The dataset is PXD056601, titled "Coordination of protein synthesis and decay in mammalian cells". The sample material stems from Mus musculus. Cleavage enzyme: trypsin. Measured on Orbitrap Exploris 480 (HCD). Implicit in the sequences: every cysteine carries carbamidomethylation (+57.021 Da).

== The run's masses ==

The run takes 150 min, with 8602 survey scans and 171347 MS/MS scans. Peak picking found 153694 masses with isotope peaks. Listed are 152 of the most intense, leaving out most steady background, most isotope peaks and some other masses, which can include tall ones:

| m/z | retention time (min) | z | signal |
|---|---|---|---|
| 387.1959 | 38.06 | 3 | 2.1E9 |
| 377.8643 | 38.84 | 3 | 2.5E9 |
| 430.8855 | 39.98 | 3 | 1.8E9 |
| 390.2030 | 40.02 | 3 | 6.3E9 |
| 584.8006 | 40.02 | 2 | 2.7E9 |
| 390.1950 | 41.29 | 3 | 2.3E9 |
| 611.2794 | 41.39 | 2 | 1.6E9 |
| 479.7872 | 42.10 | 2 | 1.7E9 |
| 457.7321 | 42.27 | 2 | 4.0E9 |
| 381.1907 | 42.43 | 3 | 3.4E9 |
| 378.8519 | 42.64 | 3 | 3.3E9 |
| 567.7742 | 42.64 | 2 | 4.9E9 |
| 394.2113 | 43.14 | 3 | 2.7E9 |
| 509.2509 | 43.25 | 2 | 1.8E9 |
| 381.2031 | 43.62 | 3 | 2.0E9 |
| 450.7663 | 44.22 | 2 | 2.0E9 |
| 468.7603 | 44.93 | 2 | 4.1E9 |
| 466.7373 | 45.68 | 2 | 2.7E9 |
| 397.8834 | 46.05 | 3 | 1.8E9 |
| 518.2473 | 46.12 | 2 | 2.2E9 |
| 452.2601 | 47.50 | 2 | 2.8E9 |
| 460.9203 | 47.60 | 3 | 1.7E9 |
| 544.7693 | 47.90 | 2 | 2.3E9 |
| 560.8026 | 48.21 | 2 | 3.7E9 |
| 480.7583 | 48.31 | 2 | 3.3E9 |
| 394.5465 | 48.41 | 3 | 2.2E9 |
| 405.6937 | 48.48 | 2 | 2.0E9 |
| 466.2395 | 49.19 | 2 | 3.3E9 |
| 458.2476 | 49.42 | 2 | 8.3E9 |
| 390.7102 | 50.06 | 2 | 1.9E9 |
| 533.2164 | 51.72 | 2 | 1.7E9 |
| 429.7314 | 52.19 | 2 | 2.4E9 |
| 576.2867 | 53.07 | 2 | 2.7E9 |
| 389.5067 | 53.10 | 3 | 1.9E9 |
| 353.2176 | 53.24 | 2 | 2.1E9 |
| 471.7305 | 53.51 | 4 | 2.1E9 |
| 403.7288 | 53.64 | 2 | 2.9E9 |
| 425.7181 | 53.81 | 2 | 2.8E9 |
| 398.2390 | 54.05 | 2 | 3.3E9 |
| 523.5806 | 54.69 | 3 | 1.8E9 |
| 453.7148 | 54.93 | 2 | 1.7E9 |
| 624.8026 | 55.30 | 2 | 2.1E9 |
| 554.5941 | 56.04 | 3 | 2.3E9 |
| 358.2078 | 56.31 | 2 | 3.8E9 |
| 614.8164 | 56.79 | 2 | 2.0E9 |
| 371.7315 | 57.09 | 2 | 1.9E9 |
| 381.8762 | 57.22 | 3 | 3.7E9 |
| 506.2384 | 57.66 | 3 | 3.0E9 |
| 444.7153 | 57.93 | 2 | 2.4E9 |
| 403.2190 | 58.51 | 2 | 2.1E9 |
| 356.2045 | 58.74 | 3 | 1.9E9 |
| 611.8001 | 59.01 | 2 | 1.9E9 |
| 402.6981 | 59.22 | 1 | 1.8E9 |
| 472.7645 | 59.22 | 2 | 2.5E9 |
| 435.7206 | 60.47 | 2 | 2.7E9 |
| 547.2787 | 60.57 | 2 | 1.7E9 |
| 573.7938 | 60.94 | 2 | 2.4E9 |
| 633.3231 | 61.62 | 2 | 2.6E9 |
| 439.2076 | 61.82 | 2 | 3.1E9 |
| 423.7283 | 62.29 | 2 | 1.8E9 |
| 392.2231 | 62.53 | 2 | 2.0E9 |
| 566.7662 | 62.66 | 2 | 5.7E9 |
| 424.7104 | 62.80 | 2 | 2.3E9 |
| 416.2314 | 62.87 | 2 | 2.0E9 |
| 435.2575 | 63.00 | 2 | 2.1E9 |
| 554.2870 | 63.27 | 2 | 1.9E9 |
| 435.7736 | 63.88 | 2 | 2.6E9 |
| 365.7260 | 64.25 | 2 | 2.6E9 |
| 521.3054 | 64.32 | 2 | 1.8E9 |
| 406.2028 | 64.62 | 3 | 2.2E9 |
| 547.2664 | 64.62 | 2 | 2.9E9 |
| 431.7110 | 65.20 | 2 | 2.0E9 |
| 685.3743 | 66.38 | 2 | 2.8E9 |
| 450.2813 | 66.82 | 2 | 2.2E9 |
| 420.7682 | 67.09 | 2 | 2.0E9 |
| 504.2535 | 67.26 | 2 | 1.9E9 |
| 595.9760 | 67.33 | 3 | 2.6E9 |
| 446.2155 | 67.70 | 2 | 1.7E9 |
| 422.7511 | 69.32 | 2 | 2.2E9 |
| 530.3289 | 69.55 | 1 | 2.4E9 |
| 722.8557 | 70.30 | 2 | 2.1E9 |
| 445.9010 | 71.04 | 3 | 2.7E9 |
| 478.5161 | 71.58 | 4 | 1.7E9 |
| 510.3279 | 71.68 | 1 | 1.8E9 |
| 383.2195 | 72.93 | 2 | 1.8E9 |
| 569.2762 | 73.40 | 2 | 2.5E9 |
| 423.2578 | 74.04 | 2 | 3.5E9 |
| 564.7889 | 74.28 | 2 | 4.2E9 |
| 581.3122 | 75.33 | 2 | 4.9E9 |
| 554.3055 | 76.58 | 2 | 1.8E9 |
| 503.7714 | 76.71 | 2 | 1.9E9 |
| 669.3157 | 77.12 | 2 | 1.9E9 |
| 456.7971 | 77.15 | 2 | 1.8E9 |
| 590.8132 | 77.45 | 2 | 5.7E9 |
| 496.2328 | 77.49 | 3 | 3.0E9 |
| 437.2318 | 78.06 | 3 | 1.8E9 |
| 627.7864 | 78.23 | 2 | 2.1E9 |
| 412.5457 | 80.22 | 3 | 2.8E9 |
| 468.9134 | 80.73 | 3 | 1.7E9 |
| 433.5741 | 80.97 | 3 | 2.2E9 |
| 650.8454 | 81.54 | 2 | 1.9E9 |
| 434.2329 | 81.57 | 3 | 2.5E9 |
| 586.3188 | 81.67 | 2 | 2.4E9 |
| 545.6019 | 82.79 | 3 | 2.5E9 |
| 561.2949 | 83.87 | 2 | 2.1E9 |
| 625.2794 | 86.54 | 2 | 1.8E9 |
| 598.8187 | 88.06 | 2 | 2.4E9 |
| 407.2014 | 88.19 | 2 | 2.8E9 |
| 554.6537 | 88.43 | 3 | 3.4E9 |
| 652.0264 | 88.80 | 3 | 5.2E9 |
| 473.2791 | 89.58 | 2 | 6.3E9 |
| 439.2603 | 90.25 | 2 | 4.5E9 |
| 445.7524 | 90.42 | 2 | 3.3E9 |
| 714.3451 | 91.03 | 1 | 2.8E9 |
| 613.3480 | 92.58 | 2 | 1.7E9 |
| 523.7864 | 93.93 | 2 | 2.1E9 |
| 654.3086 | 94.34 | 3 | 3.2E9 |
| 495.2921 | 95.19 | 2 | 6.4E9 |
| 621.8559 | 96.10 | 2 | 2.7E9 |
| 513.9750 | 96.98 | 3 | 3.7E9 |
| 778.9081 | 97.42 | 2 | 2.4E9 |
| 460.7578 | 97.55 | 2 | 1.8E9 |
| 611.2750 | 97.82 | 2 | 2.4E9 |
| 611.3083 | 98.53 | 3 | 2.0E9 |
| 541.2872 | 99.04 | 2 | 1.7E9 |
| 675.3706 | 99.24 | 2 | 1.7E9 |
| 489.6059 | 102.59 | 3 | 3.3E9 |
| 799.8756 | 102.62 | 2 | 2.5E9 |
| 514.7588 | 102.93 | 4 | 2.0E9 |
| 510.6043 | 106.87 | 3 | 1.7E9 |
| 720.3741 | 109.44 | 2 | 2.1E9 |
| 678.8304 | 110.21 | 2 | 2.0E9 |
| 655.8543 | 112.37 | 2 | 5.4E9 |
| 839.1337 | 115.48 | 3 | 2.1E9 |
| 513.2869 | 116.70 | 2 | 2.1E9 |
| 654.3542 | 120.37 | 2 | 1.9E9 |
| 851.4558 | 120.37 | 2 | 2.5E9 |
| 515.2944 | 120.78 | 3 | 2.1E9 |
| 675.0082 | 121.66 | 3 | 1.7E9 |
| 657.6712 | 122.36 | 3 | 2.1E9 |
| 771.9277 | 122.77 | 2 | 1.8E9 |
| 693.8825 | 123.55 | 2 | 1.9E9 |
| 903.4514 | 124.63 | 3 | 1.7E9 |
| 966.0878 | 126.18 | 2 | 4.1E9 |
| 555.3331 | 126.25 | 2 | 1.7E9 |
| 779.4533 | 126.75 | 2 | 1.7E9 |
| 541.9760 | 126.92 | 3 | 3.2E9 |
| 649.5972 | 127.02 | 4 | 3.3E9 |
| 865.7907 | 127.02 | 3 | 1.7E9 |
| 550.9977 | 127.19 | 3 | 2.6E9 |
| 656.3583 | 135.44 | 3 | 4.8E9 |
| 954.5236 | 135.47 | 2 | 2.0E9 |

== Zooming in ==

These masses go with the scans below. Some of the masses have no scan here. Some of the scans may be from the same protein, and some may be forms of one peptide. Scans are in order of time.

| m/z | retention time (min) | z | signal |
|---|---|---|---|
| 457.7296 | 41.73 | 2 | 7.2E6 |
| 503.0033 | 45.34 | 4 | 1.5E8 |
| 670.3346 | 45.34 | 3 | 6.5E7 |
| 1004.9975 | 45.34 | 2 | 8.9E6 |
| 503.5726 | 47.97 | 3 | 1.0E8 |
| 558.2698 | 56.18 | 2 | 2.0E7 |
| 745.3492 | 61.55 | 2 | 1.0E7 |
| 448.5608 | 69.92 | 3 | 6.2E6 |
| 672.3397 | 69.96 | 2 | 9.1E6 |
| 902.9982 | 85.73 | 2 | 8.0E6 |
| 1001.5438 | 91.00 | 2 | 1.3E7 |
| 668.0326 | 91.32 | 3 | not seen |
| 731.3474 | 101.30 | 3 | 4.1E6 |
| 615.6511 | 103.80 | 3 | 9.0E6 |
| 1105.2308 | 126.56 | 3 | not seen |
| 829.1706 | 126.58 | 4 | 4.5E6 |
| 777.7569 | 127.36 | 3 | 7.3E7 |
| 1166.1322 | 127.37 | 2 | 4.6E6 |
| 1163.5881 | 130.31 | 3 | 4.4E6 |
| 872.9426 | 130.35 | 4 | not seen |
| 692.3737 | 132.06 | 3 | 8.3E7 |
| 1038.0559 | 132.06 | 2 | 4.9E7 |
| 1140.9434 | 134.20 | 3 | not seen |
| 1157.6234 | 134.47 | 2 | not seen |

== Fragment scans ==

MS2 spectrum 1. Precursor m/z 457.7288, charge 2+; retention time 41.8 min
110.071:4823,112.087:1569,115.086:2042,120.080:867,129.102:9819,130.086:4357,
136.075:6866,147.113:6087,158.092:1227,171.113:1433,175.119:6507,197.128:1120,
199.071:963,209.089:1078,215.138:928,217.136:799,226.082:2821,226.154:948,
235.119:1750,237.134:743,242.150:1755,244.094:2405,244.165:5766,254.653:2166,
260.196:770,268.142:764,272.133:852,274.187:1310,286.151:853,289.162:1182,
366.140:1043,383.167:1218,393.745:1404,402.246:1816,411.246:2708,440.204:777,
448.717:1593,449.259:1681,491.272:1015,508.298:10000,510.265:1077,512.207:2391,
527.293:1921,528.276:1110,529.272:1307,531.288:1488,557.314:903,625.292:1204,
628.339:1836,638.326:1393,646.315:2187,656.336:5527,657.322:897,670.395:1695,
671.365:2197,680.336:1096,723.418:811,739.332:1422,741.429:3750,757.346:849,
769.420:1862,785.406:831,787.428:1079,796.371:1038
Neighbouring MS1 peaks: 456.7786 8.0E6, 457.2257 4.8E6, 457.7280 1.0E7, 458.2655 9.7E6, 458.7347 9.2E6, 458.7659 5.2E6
Suggested sequence: ENYPHVR
Assignment confidence: almost certain, 99%
Matched peaks: y(1) at 175.119 | y(2) at 274.187 | y(3) at 411.246 | y(4) at 508.298 | y(4)^2 at 254.653 | y(5) at 671.365 | y(6) at 785.406 | b(2) at 244.094 | y(1)-NH3 at 158.092 | y(4)-NH3 at 491.272 | b(2)-H2O at 226.082 | p-H2O^2 at 448.717 | imm H at 110.071 | imm R-NH3 at 112.087 | imm Y at 136.075

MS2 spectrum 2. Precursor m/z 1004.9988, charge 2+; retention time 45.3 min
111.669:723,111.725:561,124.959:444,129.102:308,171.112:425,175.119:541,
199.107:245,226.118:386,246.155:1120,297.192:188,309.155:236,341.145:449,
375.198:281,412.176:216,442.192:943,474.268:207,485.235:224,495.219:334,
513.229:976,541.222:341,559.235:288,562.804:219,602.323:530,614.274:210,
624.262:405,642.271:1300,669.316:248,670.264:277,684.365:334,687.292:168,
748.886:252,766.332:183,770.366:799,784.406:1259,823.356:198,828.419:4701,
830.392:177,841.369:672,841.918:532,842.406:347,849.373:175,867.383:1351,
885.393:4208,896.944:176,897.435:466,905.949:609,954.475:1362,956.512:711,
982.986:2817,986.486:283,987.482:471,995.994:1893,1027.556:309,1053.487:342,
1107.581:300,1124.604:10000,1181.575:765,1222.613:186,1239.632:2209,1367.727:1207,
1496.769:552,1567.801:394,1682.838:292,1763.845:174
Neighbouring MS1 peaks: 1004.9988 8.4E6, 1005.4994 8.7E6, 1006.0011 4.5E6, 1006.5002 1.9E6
Suggested sequence: TPQDAEKDPAKPEQVEAR
Assignment confidence: almost certain, 99%
Matched peaks: y(1) at 175.119 | y(2) at 246.155 | y(3) at 375.198 | y(4) at 474.268 | y(5) at 602.323 | y(7) at 828.419 | y(8) at 956.512 | y(9) at 1027.556 | y(10) at 1124.604 | y(10)^2 at 562.804 | y(11) at 1239.632 | y(12) at 1367.727 | y(12)^2 at 684.365 | y(13) at 1496.769 | y(13)^2 at 748.886 | y(14) at 1567.801 | y(14)^2 at 784.406 | y(15) at 1682.838 | y(15)^2 at 841.918 | y(16)^2 at 905.949 | y(17)^2 at 954.475 | b(2) at 199.107 | b(4) at 442.192 | b(5) at 513.229 | b(6) at 642.271 | b(7) at 770.366 | b(8) at 885.393 | b(10) at 1053.487 | b(11) at 1181.575 | b(16) at 1763.845 | y(10)-NH3 at 1107.581 | y(11)-NH3 at 1222.613 | y(16)-H2O^2 at 896.944 | y(16)-NH3^2 at 897.435 | b(3)-H2O at 309.155 | b(5)-H2O at 495.219 | b(6)-H2O at 624.262 | b(8)-H2O at 867.383 | a(2) at 171.112 | a(5) at 485.235 | a(6) at 614.274 | p-H2O^2 at 995.994 | int(PQ) at 226.118 | int(PAK) at 297.192 | int(PQD) at 341.145 | int(PQDAE) at 541.222 | int(PQDAEK) at 669.316

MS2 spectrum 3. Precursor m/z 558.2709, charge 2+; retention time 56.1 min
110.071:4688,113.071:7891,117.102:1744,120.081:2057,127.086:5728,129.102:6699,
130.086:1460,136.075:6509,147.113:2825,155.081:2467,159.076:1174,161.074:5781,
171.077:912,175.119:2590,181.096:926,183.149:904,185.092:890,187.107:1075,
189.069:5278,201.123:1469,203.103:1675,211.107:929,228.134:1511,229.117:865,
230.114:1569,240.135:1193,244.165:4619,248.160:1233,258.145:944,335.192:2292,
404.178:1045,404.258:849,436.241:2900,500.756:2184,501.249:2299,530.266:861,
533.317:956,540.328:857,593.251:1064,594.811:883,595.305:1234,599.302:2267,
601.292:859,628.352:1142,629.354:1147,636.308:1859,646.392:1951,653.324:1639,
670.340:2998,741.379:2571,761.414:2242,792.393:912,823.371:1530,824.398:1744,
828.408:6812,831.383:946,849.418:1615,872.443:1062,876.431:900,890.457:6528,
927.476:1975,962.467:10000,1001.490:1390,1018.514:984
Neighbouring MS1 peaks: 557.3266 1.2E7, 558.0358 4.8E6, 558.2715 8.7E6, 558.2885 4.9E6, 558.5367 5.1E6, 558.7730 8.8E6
Suggested sequence: GMVSAAYTSTK
Assignment confidence: almost certain, 99%
Matched peaks: y(1) at 147.113 | y(2) at 248.160 | y(3) at 335.192 | y(4) at 436.241 | y(5) at 599.302 | y(6) at 670.340 | y(7) at 741.379 | y(8) at 828.408 | y(9) at 927.476 | b(2) at 189.069 | y(1)-H2O at 129.102 | y(1)-NH3 at 130.086 | a(2) at 161.074 | int(SAA) at 230.114 | int(VSA-H2O) at 240.135 | int(VSA) at 258.145 | imm Y at 136.075

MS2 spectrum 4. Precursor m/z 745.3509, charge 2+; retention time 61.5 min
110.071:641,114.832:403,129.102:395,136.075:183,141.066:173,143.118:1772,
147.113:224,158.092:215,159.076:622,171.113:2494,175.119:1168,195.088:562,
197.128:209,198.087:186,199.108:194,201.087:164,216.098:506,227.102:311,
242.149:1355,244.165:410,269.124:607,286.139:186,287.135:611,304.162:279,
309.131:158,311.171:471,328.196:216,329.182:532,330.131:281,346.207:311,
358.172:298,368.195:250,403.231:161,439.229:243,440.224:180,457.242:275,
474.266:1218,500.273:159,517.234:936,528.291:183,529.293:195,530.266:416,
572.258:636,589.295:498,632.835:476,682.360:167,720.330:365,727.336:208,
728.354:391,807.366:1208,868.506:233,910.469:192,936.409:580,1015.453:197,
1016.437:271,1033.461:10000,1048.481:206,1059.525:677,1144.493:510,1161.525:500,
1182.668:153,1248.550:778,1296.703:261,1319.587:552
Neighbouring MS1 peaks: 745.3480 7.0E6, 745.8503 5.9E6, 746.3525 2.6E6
Suggested sequence: AVASQPESMDAVER
Assignment confidence: almost certain, 99%
Matched peaks: y(1) at 175.119 | y(2) at 304.162 | y(3) at 403.231 | y(4) at 474.266 | y(5) at 589.295 | y(6) at 720.330 | y(7) at 807.366 | y(8) at 936.409 | y(9) at 1033.461 | y(9)^2 at 517.234 | y(10) at 1161.525 | y(11) at 1248.550 | y(12) at 1319.587 | b(2) at 171.113 | b(3) at 242.149 | b(4) at 329.182 | b(5) at 457.242 | b(10) at 1016.437 | y(1)-NH3 at 158.092 | y(2)-NH3 at 287.135 | y(9)-H2O at 1015.453 | y(10)-NH3 at 1144.493 | b(4)-H2O at 311.171 | b(5)-H2O at 439.229 | a(2) at 143.118 | int(AS-H2O) at 141.066 | int(AS) at 159.076 | int(SQ-H2O) at 198.087 | int(PE-CO) at 199.108 | int(SQ) at 216.098 | int(PE) at 227.102 | int(DAV) at 286.139

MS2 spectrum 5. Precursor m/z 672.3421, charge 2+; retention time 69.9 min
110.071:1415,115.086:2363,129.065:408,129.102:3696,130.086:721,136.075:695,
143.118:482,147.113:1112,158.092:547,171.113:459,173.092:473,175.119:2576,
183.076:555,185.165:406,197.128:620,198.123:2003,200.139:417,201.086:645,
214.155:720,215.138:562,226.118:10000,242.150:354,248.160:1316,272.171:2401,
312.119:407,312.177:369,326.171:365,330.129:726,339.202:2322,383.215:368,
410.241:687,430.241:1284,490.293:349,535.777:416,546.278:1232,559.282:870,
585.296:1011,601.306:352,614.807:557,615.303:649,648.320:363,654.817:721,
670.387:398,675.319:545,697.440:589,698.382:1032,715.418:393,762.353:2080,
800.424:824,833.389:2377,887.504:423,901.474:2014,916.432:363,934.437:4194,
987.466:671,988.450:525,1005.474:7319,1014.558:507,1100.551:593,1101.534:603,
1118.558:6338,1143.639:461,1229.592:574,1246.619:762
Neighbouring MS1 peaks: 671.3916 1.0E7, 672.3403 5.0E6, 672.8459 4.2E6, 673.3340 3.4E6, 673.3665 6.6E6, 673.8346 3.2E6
Suggested sequence: PQIATASEYAHR
Assignment confidence: almost certain, 99%
Matched peaks: y(1) at 175.119 | y(2) at 312.177 | y(3) at 383.215 | y(4) at 546.278 | y(5) at 675.319 | y(6) at 762.353 | y(7) at 833.389 | y(8) at 934.437 | y(9) at 1005.474 | y(10) at 1118.558 | y(11) at 1246.619 | b(2) at 226.118 | b(3) at 339.202 | b(4) at 410.241 | y(1)-NH3 at 158.092 | y(8)-H2O at 916.432 | y(9)-H2O at 987.466 | y(9)-NH3 at 988.450 | y(10)-H2O at 1100.551 | y(10)-NH3 at 1101.534 | y(11)-NH3 at 1229.592 | y(11)-H2O^2 at 614.807 | y(11)-NH3^2 at 615.303 | a(2) at 198.123 | int(AT) at 173.092 | int(QI-CO) at 214.155 | int(QI) at 242.150 | imm H at 110.071 | imm Y at 136.075

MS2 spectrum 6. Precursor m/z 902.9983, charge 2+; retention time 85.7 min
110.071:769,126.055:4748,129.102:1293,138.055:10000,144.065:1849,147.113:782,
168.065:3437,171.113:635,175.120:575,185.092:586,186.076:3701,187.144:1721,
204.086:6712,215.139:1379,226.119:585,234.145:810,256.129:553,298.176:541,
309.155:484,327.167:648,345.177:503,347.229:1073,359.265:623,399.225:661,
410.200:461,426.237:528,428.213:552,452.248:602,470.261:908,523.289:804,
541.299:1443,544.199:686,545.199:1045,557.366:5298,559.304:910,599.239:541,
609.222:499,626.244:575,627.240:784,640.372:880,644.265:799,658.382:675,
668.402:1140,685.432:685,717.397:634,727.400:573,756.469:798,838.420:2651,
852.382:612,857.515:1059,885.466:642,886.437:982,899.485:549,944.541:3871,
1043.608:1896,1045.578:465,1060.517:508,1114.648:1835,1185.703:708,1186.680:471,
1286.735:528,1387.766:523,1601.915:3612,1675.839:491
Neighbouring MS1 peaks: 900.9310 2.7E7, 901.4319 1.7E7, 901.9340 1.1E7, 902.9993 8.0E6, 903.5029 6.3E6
Suggested sequence: TLTTAAVSTAQPILSK with O-linked sugar of composition HexNAc1 (+203.079 Da) (unlocalised)
Assignment confidence: highly likely, 90%
Matched peaks: y(1) at 147.113 | y(2) at 234.145 | y(3) at 347.229 | y(5) at 557.366 | y(6) at 685.432 | y(7) at 756.469 | y(8) at 857.515 | y(9) at 944.541 | y(10) at 1043.608 | y(11) at 1114.648 | y(13) at 1286.735 | y(14) at 1387.766 | b(2) at 215.139 | b(6) at 559.304 | b(7) at 658.382 | y(1)-H2O at 129.102 | y(6)-NH3 at 668.402 | b(3)-H2O at 298.176 | b(4)-H2O at 399.225 | b(5)-H2O at 470.261 | b(6)-H2O at 541.299 | b(7)-H2O at 640.372 | b(8)-H2O at 727.400 | b(10)-H2O at 899.485 | a(2) at 187.144 | HexNAc fragment at 138.055 | HexNAc fragment at 144.065 | HexNAc-2H2O at 168.065 | HexNAc-H2O at 186.076 | HexNAc at 204.086 | Y0 at 1601.915 | int(AV) at 171.113 | int(QP) at 226.119 | int(TTAA) at 345.177

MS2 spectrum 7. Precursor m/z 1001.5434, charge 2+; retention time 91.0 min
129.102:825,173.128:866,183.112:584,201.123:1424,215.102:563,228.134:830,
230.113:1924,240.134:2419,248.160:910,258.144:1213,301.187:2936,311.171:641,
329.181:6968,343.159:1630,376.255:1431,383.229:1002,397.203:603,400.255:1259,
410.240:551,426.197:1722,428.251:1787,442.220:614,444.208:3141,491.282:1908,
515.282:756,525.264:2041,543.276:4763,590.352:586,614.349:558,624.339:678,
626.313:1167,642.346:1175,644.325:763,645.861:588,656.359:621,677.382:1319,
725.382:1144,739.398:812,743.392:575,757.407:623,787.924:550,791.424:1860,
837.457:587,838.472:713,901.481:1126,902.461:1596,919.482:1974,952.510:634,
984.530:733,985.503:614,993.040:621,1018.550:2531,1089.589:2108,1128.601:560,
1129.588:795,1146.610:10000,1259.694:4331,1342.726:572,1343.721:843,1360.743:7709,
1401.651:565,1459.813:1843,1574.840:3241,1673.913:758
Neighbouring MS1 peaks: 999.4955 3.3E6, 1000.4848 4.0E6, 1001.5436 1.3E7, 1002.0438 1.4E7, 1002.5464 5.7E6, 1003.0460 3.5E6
Suggested sequence: VTGAVDVTLGAVQNSVDKTK
Assignment confidence: almost certain, 99%
Matched peaks: y(2) at 248.160 | y(3) at 376.255 | y(4) at 491.282 | y(5) at 590.352 | y(6) at 677.382 | y(7) at 791.424 | y(8) at 919.482 | y(9) at 1018.550 | y(10) at 1089.589 | y(11) at 1146.610 | y(12) at 1259.694 | y(13) at 1360.743 | y(14) at 1459.813 | y(15) at 1574.840 | y(15)^2 at 787.924 | y(16) at 1673.913 | y(16)^2 at 837.457 | y(18)^2 at 901.481 | b(2) at 201.123 | b(3) at 258.144 | b(4) at 329.181 | b(5) at 428.251 | b(6) at 543.276 | b(7) at 642.346 | b(8) at 743.392 | b(11) at 984.530 | y(1)-H2O at 129.102 | y(8)-NH3 at 902.461 | y(11)-H2O at 1128.601 | y(11)-NH3 at 1129.588 | y(13)-H2O at 1342.726 | y(13)-NH3 at 1343.721 | b(2)-H2O at 183.112 | b(3)-H2O at 240.134 | b(4)-H2O at 311.171 | b(5)-H2O at 410.240 | b(6)-H2O at 525.264 | b(7)-H2O at 624.339 | b(8)-H2O at 725.382 | b(9)-H2O at 838.472 | a(2) at 173.128 | a(4) at 301.187 | a(5) at 400.255 | a(6) at 515.282 | a(7) at 614.349 | int(VD) at 215.102 | int(VQ) at 228.134 | int(TGA) at 230.113 | int(GAVD) at 343.159

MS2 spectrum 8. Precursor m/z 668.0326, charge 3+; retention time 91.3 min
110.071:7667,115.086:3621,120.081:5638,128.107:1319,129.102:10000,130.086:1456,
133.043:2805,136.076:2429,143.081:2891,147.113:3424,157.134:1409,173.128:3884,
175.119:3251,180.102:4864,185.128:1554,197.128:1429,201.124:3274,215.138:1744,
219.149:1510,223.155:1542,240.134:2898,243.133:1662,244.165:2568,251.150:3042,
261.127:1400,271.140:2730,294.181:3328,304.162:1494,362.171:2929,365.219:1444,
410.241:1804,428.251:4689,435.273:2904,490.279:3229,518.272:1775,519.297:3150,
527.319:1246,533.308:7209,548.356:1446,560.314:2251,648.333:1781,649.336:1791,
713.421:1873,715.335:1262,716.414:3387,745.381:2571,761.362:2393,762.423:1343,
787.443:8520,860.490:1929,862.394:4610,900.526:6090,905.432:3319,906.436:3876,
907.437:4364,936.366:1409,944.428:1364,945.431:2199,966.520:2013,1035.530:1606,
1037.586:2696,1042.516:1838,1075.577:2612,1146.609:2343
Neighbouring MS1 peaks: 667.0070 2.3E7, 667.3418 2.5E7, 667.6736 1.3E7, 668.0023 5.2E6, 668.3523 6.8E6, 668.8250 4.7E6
The same neutral mass as scan 7, at another charge and at about the same time. Shared peaks include scan 7's b(2), b(5) and y(11).
Suggested sequence: VTGAVDVTLGAVQNSVDKTK
Assignment confidence: about even, 60%
Next best: none of these [about even, 40%]
Matched peaks: y(1) at 147.113 | y(11) at 1146.609 | b(2) at 201.124 | b(5) at 428.251 | y(1)-H2O at 129.102 | y(1)-NH3 at 130.086 | b(3)-H2O at 240.134 | b(5)-H2O at 410.241 | b(11)-H2O at 966.520 | a(2) at 173.128
Likely co-fragmented peptide: AAQIGAHTLSGACLDPAAFK, charge 3, m/z 667.01; its peaks: b(2) at 143.081 | b(3) at 271.140 | y(2) at 294.181 | y(3) at 365.219 | y(5) at 533.308 | y(6) at 648.333

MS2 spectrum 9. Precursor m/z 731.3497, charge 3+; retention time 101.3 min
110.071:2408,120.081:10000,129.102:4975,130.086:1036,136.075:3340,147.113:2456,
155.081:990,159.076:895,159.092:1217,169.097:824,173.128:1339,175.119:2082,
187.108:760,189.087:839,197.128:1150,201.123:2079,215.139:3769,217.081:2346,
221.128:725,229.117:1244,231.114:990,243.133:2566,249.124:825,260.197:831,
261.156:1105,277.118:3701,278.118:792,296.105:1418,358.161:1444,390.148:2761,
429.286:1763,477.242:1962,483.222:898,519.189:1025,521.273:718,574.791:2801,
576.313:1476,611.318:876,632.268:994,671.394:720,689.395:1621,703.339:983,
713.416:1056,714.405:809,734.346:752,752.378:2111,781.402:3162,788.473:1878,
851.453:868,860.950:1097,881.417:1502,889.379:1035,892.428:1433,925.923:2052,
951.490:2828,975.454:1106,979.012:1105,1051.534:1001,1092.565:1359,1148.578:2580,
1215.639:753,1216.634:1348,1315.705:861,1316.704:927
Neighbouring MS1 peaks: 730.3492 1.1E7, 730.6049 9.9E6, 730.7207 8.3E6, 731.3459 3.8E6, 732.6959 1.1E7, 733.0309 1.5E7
Suggested sequence: ELVSSTVSGAQEMVSSSVSSAK with a sodium ion in place of a proton (+21.982 Da) (unlocalised)
Assignment confidence: about even, 40%
Next best: none of these [about even, 60%]
Matched peaks: y(1) at 147.113 | y(8) at 752.378 | y(9) at 851.453 | y(19)^2 at 925.923 | y(20)^2 at 975.454 | b(2) at 243.133 | y(1)-H2O at 129.102 | y(1)-NH3 at 130.086 | y(2)-NH3 at 201.123 | a(2) at 215.139

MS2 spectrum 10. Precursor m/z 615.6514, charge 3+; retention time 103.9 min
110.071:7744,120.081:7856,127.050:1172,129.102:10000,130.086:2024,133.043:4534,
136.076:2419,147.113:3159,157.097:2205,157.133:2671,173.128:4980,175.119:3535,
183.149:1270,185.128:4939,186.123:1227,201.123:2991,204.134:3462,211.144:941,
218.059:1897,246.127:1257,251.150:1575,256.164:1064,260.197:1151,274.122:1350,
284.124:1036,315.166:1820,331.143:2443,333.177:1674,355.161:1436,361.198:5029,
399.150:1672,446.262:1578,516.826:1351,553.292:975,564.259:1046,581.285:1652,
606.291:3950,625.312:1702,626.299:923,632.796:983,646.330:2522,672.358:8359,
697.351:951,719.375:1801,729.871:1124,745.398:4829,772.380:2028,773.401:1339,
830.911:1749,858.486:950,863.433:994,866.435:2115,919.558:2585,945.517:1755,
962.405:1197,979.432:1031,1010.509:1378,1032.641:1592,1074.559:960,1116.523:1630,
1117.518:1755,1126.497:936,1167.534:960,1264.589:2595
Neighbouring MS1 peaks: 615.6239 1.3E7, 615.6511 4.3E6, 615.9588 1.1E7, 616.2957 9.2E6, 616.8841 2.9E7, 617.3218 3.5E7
Suggested sequence: IAAMDPIICTALREDR
Assignment confidence: highly likely, 90%
Matched peaks: y(1) at 175.119 | y(11)^2 at 672.358 | y(12)^2 at 729.871 | y(14)^2 at 830.911 | y(15)^2 at 866.435 | b(2) at 185.128 | b(3) at 256.164 | a(2) at 157.133 | imm C(cam) at 133.043
Likely co-fragmented peptide: CGIIHPGEDFLCLEGK, charge 3, m/z 615.62; its peaks: y(1) at 147.113 | y(2) at 204.134 | b(2) at 218.059 | b(3) at 331.143 | y(3) at 333.177 | y(4) at 446.262 | b(5) at 581.285 | y(5) at 606.291 | y(6) at 719.375 | b(9) at 979.432 | b(10) at 1126.497 | y(10) at 1167.534 | y(11) at 1264.589

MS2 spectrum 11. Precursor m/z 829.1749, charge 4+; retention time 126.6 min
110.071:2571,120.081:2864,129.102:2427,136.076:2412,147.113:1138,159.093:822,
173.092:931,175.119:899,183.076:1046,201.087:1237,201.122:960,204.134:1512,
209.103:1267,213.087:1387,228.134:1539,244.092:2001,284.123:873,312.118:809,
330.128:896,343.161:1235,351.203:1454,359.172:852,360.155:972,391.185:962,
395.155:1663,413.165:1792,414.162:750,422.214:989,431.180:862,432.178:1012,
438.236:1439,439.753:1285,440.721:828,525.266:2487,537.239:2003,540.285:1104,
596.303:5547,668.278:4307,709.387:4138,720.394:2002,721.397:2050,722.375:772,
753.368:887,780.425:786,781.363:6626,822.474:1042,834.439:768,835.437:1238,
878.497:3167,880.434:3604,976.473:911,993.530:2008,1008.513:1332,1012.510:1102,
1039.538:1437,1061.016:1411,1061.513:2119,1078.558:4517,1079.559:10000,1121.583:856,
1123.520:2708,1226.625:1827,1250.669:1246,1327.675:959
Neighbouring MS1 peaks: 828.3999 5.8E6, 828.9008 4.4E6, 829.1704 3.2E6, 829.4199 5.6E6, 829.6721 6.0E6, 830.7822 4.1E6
Suggested sequence: HANVDMLVQDIYGGAHQTLGLSGNLIASSFGK
Assignment confidence: highly likely, 90%
Matched peaks: y(1) at 147.113 | y(2) at 204.134 | y(3) at 351.203 | y(4) at 438.236 | y(5) at 525.266 | y(6) at 596.303 | y(7) at 709.387 | y(8) at 822.474 | y(10) at 993.530 | y(13) at 1250.669 | y(21)^2 at 1039.538 | b(2) at 209.103 | b(4) at 422.214 | b(5) at 537.239 | b(6) at 668.278 | b(7) at 781.363 | b(7)^2 at 391.185 | b(8) at 880.434 | b(8)^2 at 440.721 | b(10) at 1123.520 | b(20)^2 at 1061.016 | y(1)-H2O at 129.102 | a(7) at 753.368 | int(LS) at 201.122 | int(VQ) at 228.134 | int(QD) at 244.092 | int(VQD) at 343.161 | imm H at 110.071 | imm F at 120.081 | imm Y at 136.076 | b(20)^2+i at 1061.513
Likely co-fragmented peptide: EAETFPFNPFDLTK, charge 2, m/z 828.39; its peaks: b(2) at 201.087 | b(3) at 330.128 | b(4) at 431.180 | y(6) at 720.394 | y(7) at 834.439 | y(9) at 1078.558

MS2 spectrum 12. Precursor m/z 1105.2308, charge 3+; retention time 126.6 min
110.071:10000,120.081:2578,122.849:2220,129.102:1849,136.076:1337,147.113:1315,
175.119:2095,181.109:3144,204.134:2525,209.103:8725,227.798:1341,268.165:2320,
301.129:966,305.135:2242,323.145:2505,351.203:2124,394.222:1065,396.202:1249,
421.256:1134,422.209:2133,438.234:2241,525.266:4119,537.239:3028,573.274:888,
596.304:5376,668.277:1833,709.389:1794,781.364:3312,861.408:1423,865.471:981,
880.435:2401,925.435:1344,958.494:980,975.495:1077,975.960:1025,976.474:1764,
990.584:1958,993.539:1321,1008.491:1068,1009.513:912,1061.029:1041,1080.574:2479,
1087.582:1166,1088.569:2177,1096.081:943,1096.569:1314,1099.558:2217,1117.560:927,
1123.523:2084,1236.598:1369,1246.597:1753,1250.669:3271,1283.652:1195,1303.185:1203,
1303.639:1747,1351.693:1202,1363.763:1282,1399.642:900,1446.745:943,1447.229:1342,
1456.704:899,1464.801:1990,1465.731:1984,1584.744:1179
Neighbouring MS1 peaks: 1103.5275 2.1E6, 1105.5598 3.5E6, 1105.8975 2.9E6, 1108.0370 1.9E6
Same neutral mass as scan 11, at another charge and at about the same time. The peaks in common include scan 11's y(2), y(3), y(4), y(5), y(6), y(7), y(10) and y(13).
Suggested sequence: HANVDMLVQDIYGGAHQTLGLSGNLIASSFGK
Assignment confidence: highly likely, 90%
Matched peaks: y(1) at 147.113 | y(2) at 204.134 | y(3) at 351.203 | y(4) at 438.234 | y(5) at 525.266 | y(6) at 596.304 | y(7) at 709.389 | y(10) at 993.539 | y(11) at 1080.574 | y(13) at 1250.669 | y(14) at 1363.763 | y(15) at 1464.801 | y(17)^2 at 865.471 | y(22)^2 at 1096.081 | y(28)^2 at 1446.745 | b(2) at 209.103 | b(3) at 323.145 | b(4) at 422.209 | b(5) at 537.239 | b(6) at 668.277 | b(7) at 781.364 | b(8) at 880.435 | b(9) at 1008.491 | b(10) at 1123.523 | b(11) at 1236.598 | b(12) at 1399.642 | b(13) at 1456.704 | b(15) at 1584.744 | b(16)^2 at 861.408 | b(17)^2 at 925.435 | b(18)^2 at 975.960 | b(20)^2 at 1061.029 | b(21)^2 at 1117.560 | b(24)^2 at 1246.597 | y(1)-H2O at 129.102 | y(22)-NH3^2 at 1087.582 | b(3)-H2O at 305.135 | a(2) at 181.109 | a(4) at 394.222 | p-NH3^3 at 1099.558 | imm H at 110.071 | imm F at 120.081 | imm Y at 136.076

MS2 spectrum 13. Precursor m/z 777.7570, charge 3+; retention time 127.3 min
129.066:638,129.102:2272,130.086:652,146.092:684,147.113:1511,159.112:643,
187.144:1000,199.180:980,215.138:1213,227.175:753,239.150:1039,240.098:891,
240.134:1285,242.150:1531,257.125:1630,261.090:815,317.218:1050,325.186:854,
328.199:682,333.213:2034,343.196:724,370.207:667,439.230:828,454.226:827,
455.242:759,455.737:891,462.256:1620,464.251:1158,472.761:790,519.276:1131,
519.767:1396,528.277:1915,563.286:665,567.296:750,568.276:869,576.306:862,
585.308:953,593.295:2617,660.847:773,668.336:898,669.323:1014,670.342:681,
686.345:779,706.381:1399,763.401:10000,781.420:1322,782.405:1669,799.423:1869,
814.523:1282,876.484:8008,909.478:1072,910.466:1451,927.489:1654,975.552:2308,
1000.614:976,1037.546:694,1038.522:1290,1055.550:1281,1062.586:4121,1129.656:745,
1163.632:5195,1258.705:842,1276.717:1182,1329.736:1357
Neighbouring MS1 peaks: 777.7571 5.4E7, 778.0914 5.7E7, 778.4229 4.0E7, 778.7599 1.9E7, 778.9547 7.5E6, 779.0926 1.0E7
Suggested sequence: QKAQETLQQLTSVLGLMESVK
Assignment confidence: almost certain, 99%
Matched peaks: y(1) at 147.113 | y(3) at 333.213 | y(4) at 462.256 | y(5) at 593.295 | y(6) at 706.381 | y(7) at 763.401 | y(8) at 876.484 | y(9) at 975.552 | y(10) at 1062.586 | y(11) at 1163.632 | y(12) at 1276.717 | b(3) at 328.199 | b(6) at 686.345 | b(7) at 799.423 | b(8) at 927.489 | b(8)^2 at 464.251 | b(9) at 1055.550 | b(9)^2 at 528.277 | y(1)-H2O at 129.102 | y(1)-NH3 at 130.086 | y(12)-H2O at 1258.705 | b(2)-H2O at 239.150 | b(2)-NH3 at 240.134 | b(4)-NH3 at 439.230 | b(5)-NH3 at 568.276 | b(6)-H2O at 668.336 | b(6)-NH3 at 669.323 | b(7)-H2O at 781.420 | b(7)-NH3 at 782.405 | b(8)-H2O at 909.478 | b(8)-NH3 at 910.466 | b(8)-H2O^2 at 455.242 | b(8)-NH3^2 at 455.737 | b(9)-H2O at 1037.546 | b(9)-NH3 at 1038.522 | b(9)-H2O^2 at 519.276 | b(9)-NH3^2 at 519.767 | b(10)-NH3^2 at 576.306 | b(12)-NH3^2 at 670.342 | int(TL-CO) at 187.144 | int(TL) at 215.138 | int(LQ) at 242.150 | int(QQ) at 257.125 | int(ME) at 261.090 | int(TLQ-H2O) at 325.186 | int(TLQ) at 343.196 | int(LQQ) at 370.207

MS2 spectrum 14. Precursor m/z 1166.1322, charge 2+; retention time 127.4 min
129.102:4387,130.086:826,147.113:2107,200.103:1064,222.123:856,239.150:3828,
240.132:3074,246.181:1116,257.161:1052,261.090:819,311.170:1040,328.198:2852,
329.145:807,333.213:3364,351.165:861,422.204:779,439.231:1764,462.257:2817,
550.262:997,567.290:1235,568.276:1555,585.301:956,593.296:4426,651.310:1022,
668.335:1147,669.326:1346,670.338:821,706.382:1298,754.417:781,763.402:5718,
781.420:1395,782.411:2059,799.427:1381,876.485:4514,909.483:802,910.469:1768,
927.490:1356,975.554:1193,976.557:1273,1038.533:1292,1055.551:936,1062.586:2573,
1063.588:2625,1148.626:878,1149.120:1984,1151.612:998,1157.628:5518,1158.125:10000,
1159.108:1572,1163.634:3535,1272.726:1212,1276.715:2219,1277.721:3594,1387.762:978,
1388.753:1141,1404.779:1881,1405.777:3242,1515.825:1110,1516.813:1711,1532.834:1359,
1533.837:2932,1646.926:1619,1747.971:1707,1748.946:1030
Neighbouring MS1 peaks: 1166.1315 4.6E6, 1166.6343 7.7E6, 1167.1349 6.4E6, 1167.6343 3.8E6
The same neutral mass as scan 13, at another charge and at about the same time. Recurring here: scan 13's y(5), y(6), y(7), y(8), y(9), y(10), y(11) and y(12).
Suggested sequence: QKAQETLQQLTSVLGLMESVK
Assignment confidence: almost certain, 99%
Matched peaks: y(1) at 147.113 | y(2) at 246.181 | y(3) at 333.213 | y(4) at 462.257 | y(5) at 593.296 | y(6) at 706.382 | y(7) at 763.402 | y(8) at 876.485 | y(9) at 975.554 | y(10) at 1062.586 | y(11) at 1163.634 | y(12) at 1276.715 | y(13) at 1404.779 | y(14) at 1532.834 | b(2) at 257.161 | b(3) at 328.198 | b(5) at 585.301 | b(7) at 799.427 | b(8) at 927.490 | b(9) at 1055.551 | y(1)-H2O at 129.102 | y(1)-NH3 at 130.086 | y(13)-NH3 at 1387.762 | b(2)-H2O at 239.150 | b(2)-NH3 at 240.132 | b(3)-NH3 at 311.170 | b(4)-NH3 at 439.231 | b(5)-H2O at 567.290 | b(5)-NH3 at 568.276 | b(6)-H2O at 668.335 | b(6)-NH3 at 669.326 | b(7)-H2O at 781.420 | b(7)-NH3 at 782.411 | b(8)-H2O at 909.483 | b(8)-NH3 at 910.469 | b(10)-NH3 at 1151.612 | p-NH3^2 at 1157.628 | int(AQ) at 200.103 | int(ME) at 261.090 | int(AQE) at 329.145 | y(9)+i at 976.557 | y(10)+i at 1063.588 | p-NH3^2+i at 1158.125 | y(13)-NH3+i at 1388.753

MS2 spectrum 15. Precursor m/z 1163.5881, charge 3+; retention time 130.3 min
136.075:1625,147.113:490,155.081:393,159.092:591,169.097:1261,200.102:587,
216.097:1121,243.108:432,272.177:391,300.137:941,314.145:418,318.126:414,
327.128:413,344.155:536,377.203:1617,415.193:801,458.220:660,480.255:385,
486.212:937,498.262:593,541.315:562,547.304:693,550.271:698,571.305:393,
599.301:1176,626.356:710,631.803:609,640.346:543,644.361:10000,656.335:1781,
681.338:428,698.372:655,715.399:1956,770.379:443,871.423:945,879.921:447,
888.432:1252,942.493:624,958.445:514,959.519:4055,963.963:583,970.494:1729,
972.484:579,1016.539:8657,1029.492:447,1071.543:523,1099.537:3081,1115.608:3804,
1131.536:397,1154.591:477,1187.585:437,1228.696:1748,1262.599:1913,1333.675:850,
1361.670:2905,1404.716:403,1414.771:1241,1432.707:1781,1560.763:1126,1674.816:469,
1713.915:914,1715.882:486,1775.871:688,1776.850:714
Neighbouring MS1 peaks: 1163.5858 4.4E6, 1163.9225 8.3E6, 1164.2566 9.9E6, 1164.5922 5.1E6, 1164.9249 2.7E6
Suggested sequence: AREALDNTVEYVAQNTPAMWLVGPFAPGITEK
Assignment confidence: almost certain, 99%
Matched peaks: y(1) at 147.113 | y(3) at 377.203 | y(5) at 547.304 | y(6) at 644.361 | y(7) at 715.399 | y(9) at 959.519 | y(10) at 1016.539 | y(11) at 1115.608 | y(12) at 1228.696 | y(13) at 1414.771 | y(16) at 1713.915 | b(5) at 541.315 | b(6) at 656.335 | b(7) at 770.379 | b(8) at 871.423 | b(9) at 970.494 | b(10) at 1099.537 | b(10)^2 at 550.271 | b(11) at 1262.599 | b(11)^2 at 631.803 | b(12) at 1361.670 | b(12)^2 at 681.338 | b(13) at 1432.707 | b(14) at 1560.763 | b(15) at 1674.816 | b(16)^2 at 888.432 | b(18)^2 at 972.484 | b(21)^2 at 1187.585 | y(6)-H2O at 626.356 | y(7)-NH3 at 698.372 | y(9)-NH3 at 942.493 | b(16)-NH3^2 at 879.921 | b(18)-NH3^2 at 963.963 | b(19)-NH3^2 at 1029.492 | a(10) at 1071.543 | a(12) at 1333.675 | a(13) at 1404.716 | int(GP) at 155.081 | int(PA) at 169.097 | int(AQ) at 200.102 | int(NT) at 216.097 | int(QN) at 243.108 | int(PAM) at 300.137 | int(AQN) at 314.145 | int(MW) at 318.126 | int(QNT) at 344.155 | int(AQNT) at 415.193 | int(PAMWL) at 599.301 | imm Y at 136.075 | imm W at 159.092

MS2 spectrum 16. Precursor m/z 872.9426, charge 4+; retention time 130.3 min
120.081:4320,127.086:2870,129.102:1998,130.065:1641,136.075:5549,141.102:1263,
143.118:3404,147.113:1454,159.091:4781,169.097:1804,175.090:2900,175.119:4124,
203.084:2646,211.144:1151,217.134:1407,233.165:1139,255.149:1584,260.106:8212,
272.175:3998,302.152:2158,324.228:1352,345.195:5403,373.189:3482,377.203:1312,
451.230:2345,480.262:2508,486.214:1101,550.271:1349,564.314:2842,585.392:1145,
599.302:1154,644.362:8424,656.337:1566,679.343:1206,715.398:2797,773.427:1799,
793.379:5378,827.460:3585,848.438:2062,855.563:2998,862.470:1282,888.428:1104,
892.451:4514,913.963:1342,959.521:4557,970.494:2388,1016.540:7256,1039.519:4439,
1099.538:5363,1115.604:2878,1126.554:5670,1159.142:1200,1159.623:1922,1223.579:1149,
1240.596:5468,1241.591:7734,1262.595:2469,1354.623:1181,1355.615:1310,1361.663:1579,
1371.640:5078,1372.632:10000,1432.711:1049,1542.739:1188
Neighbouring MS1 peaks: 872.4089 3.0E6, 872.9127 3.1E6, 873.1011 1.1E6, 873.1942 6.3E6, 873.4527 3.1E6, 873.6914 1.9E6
The same neutral mass as scan 15, at another charge and at about the same time. Shared peaks include that scan's b(16)^2, y(1), y(3), y(6), y(7), y(9), y(10) and y(11).
Suggested sequence: AREALDNTVEYVAQNTPAMWLVGPFAPGITEK
Assignment confidence: highly likely, 90%
Matched peaks: y(1) at 147.113 | y(3) at 377.203 | y(6) at 644.362 | y(7) at 715.398 | y(8) at 862.470 | y(9) at 959.521 | y(9)^2 at 480.262 | y(10) at 1016.540 | y(11) at 1115.604 | b(6) at 656.337 | b(9) at 970.494 | b(10) at 1099.538 | b(10)^2 at 550.271 | b(11) at 1262.595 | b(12) at 1361.663 | b(13) at 1432.711 | b(16)^2 at 888.428 | y(1)-H2O at 129.102 | y(16)-H2O^2 at 848.438 | b(14)-H2O at 1542.739 | int(GPF) at 302.152 | int(GPFA) at 373.189 | int(PAMW) at 486.214 | int(PAMWL) at 599.302 | imm F at 120.081 | imm Y at 136.075 | imm W at 159.091

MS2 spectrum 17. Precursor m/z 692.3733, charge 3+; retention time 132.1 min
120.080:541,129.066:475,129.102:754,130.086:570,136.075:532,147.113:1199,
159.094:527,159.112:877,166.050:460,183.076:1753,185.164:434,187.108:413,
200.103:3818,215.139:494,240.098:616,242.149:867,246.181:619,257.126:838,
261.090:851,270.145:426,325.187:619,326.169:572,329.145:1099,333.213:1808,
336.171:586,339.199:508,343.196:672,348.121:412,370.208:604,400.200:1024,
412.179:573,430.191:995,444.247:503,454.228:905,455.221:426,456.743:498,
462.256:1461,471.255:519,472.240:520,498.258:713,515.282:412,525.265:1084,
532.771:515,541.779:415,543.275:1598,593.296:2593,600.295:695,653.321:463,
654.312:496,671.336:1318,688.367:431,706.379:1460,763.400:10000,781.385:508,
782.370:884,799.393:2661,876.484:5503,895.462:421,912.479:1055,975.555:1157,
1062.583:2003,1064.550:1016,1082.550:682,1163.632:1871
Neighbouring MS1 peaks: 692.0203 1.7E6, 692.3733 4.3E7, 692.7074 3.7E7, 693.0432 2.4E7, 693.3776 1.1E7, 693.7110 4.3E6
Compared with scan 13, the neutral mass is about 256.15 Da lighter. Recurring here: that scan's y(4), y(5), y(6), y(7), y(8), y(9), y(10) and y(11). Shifted by that mass: scan 13's b(6) to 430.191 (b(4) here), b(7) to 543.275 (b(5) here), b(8) to 671.336 (b(6) here), b(9) to 799.393 (b(7) here).
Suggested sequence: AQETLQQLTSVLGLMESVK
Assignment confidence: almost certain, 99%
Matched peaks: y(1) at 147.113 | y(2) at 246.181 | y(3) at 333.213 | y(4) at 462.256 | y(5) at 593.296 | y(6) at 706.379 | y(7) at 763.400 | y(8) at 876.484 | y(9) at 975.555 | y(10) at 1062.583 | y(11) at 1163.632 | b(2) at 200.103 | b(3) at 329.145 | b(4) at 430.191 | b(5) at 543.275 | b(6) at 671.336 | b(7) at 799.393 | b(8) at 912.479 | y(1)-H2O at 129.102 | y(1)-NH3 at 130.086 | y(4)-H2O at 444.247 | y(6)-H2O at 688.367 | b(2)-NH3 at 183.076 | b(4)-H2O at 412.179 | b(5)-H2O at 525.265 | b(6)-H2O at 653.321 | b(6)-NH3 at 654.312 | b(7)-H2O at 781.385 | b(7)-NH3 at 782.370 | b(10)-H2O at 1082.550 | a(5) at 515.282 | int(SV-CO) at 159.112 | int(SV) at 187.108 | int(TL) at 215.139 | int(LQ) at 242.149 | int(QQ) at 257.126 | int(ME) at 261.090 | int(TLQ-H2O) at 325.187 | int(TLQ) at 343.196 | int(MES) at 348.121 | int(LQQ) at 370.208 | int(TLQQ) at 471.255 | int(QETL) at 472.240

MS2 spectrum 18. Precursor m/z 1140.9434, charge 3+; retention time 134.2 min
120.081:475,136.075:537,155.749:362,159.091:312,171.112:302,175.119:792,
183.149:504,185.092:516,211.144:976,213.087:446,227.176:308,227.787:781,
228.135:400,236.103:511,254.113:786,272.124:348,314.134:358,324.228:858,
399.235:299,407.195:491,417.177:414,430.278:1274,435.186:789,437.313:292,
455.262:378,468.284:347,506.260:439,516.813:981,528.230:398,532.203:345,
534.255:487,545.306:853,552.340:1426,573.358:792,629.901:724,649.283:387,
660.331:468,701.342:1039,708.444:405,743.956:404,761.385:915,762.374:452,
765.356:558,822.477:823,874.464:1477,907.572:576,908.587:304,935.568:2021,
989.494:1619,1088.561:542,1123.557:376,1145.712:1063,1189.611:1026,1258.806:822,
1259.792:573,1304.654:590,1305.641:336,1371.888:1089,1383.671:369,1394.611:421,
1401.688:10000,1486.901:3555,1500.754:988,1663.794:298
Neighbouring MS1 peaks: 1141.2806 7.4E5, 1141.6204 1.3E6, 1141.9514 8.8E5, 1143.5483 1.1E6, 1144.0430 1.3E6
Suggested sequence: LERPLVNLPLLLDPSSYVPDTVDLTDDALAR
Assignment confidence: almost certain, 99%
Matched peaks: y(1) at 175.119 | y(4) at 430.278 | y(5) at 545.306 | y(6) at 660.331 | y(7) at 761.385 | y(8) at 874.464 | y(9) at 989.494 | y(10) at 1088.561 | y(11) at 1189.611 | y(12) at 1304.654 | y(13) at 1401.688 | y(13)^2 at 701.342 | y(14) at 1500.754 | y(15) at 1663.794 | b(3) at 399.235 | b(6) at 708.444 | b(7) at 822.477 | b(8) at 935.568 | b(8)^2 at 468.284 | b(9)^2 at 516.813 | b(10) at 1145.712 | b(10)^2 at 573.358 | b(11) at 1258.806 | b(11)^2 at 629.901 | b(12) at 1371.888 | b(13) at 1486.901 | b(13)^2 at 743.956 | y(13)-H2O at 1383.671 | a(8) at 907.572 | int(PL-CO) at 183.149 | int(PS) at 185.092 | int(PL) at 211.144 | int(DP) at 213.087 | int(LL) at 227.176 | int(NL) at 228.135 | int(PSS-H2O) at 254.113 | int(PSS) at 272.124 | int(PDT) at 314.134 | int(LPL) at 324.228 | int(PSSY) at 435.186 | int(LPLL) at 437.313 | int(PDTVD) at 528.230 | int(PSSYV) at 534.255 | int(PLLLD) at 552.340 | imm Y at 136.075

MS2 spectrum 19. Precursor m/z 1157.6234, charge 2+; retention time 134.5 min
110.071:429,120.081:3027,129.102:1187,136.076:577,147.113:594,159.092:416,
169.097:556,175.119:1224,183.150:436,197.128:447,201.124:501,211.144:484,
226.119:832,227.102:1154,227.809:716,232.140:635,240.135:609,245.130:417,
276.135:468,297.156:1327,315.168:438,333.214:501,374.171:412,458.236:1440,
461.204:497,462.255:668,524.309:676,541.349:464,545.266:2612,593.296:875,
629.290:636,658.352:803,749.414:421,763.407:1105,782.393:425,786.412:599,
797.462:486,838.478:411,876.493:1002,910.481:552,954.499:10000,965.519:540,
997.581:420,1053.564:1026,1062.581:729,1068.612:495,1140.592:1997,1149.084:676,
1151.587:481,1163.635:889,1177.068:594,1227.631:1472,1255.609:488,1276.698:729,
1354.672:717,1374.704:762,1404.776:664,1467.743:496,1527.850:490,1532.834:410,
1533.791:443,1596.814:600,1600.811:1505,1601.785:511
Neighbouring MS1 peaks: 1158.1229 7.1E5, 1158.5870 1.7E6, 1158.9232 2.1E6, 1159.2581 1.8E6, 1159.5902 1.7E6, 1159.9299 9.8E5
Against scan 13, the neutral mass is about 17.02 Da lighter. Shared peaks include scan 13's y(1), y(3), y(4), y(5), y(7), y(8), y(10) and y(11).
Suggested sequence: (-17.03)-QKAQETLQQLTSVLGLMESVK
Assignment confidence: almost certain, 99%
Matched peaks: y(1) at 147.113 | y(3) at 333.214 | y(4) at 462.255 | y(5) at 593.296 | y(7) at 763.407 | y(8) at 876.493 | y(10) at 1062.581 | y(11) at 1163.635 | y(13) at 1404.776 | y(14) at 1532.834 | b(2) at 240.135 | y(1)-H2O at 129.102

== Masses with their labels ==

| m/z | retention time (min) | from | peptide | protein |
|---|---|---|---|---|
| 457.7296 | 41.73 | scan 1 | ENYPHVR | Plin3 |
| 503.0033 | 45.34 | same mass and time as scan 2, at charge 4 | TPQDAEKDPAKPEQVEAR | Plin3 |
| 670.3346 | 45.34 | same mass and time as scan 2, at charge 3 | TPQDAEKDPAKPEQVEAR | Plin3 |
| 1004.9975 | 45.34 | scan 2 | TPQDAEKDPAKPEQVEAR | Plin3 |
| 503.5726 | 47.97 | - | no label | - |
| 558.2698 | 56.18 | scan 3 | GMVSAAYTSTK | Plin3 |
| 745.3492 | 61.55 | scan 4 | AVASQPESMDAVER | Pank4 |
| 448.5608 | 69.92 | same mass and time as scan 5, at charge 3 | PQIATASEYAHR | Plin3 |
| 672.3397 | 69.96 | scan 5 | PQIATASEYAHR | Plin3 |
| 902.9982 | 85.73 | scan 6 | TLTTAAVSTAQPILSK, carrying O-linked sugar of composition HexNAc1 (+203.079 Da) at an undetermined site | Plin3 |
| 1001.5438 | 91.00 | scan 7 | VTGAVDVTLGAVQNSVDKTK | Plin3 |
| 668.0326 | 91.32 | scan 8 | VTGAVDVTLGAVQNSVDKTK (uncertain) | Plin3, if the peptide is right |
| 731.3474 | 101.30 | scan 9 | ELVSSTVSGAQEMVSSSVSSAK plus a sodium ion in place of a proton (+21.982 Da), site not determined (only a guess) | Plin3, if the peptide is right |
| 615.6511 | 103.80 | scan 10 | IAAMDPIICTALREDR | Pank4 |
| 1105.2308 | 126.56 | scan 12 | HANVDMLVQDIYGGAHQTLGLSGNLIASSFGK | Pank4 |
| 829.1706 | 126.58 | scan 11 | HANVDMLVQDIYGGAHQTLGLSGNLIASSFGK | Pank4 |
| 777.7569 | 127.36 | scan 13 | QKAQETLQQLTSVLGLMESVK | Plin3 |
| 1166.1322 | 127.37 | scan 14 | QKAQETLQQLTSVLGLMESVK | Plin3 |
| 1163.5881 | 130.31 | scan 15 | AREALDNTVEYVAQNTPAMWLVGPFAPGITEK | Plin3 |
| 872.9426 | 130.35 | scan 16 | AREALDNTVEYVAQNTPAMWLVGPFAPGITEK | Plin3 |
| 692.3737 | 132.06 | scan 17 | AQETLQQLTSVLGLMESVK | Plin3 |
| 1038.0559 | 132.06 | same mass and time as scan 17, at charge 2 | AQETLQQLTSVLGLMESVK | Plin3 |
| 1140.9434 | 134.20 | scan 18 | LERPLVNLPLLLDPSSYVPDTVDLTDDALAR | Pank4 |
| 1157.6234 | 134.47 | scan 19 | (-17.03)-QKAQETLQQLTSVLGLMESVK | Plin3 |

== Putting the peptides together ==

- Scans 1, 2, 3, 5, 6, 7, 13, 14, 15, 16, 17 and 19: 9 peptides of Perilipin-3 (Plin3, Q9DBG5). These scans cover residues 40-57, 69-84, 87-98, 151-170, 267-287, 312-329 and 401-432 of its 437 residues. Scans 8 and 9 may belong here too.
- Scans 4, 10, 11, 12 and 18: 4 peptides of 4'-phosphopantetheine phosphatase (Pank4, Q80YV4). These scans cover residues 247-278, 415-445, 463-476 and 672-687 of its 820 residues.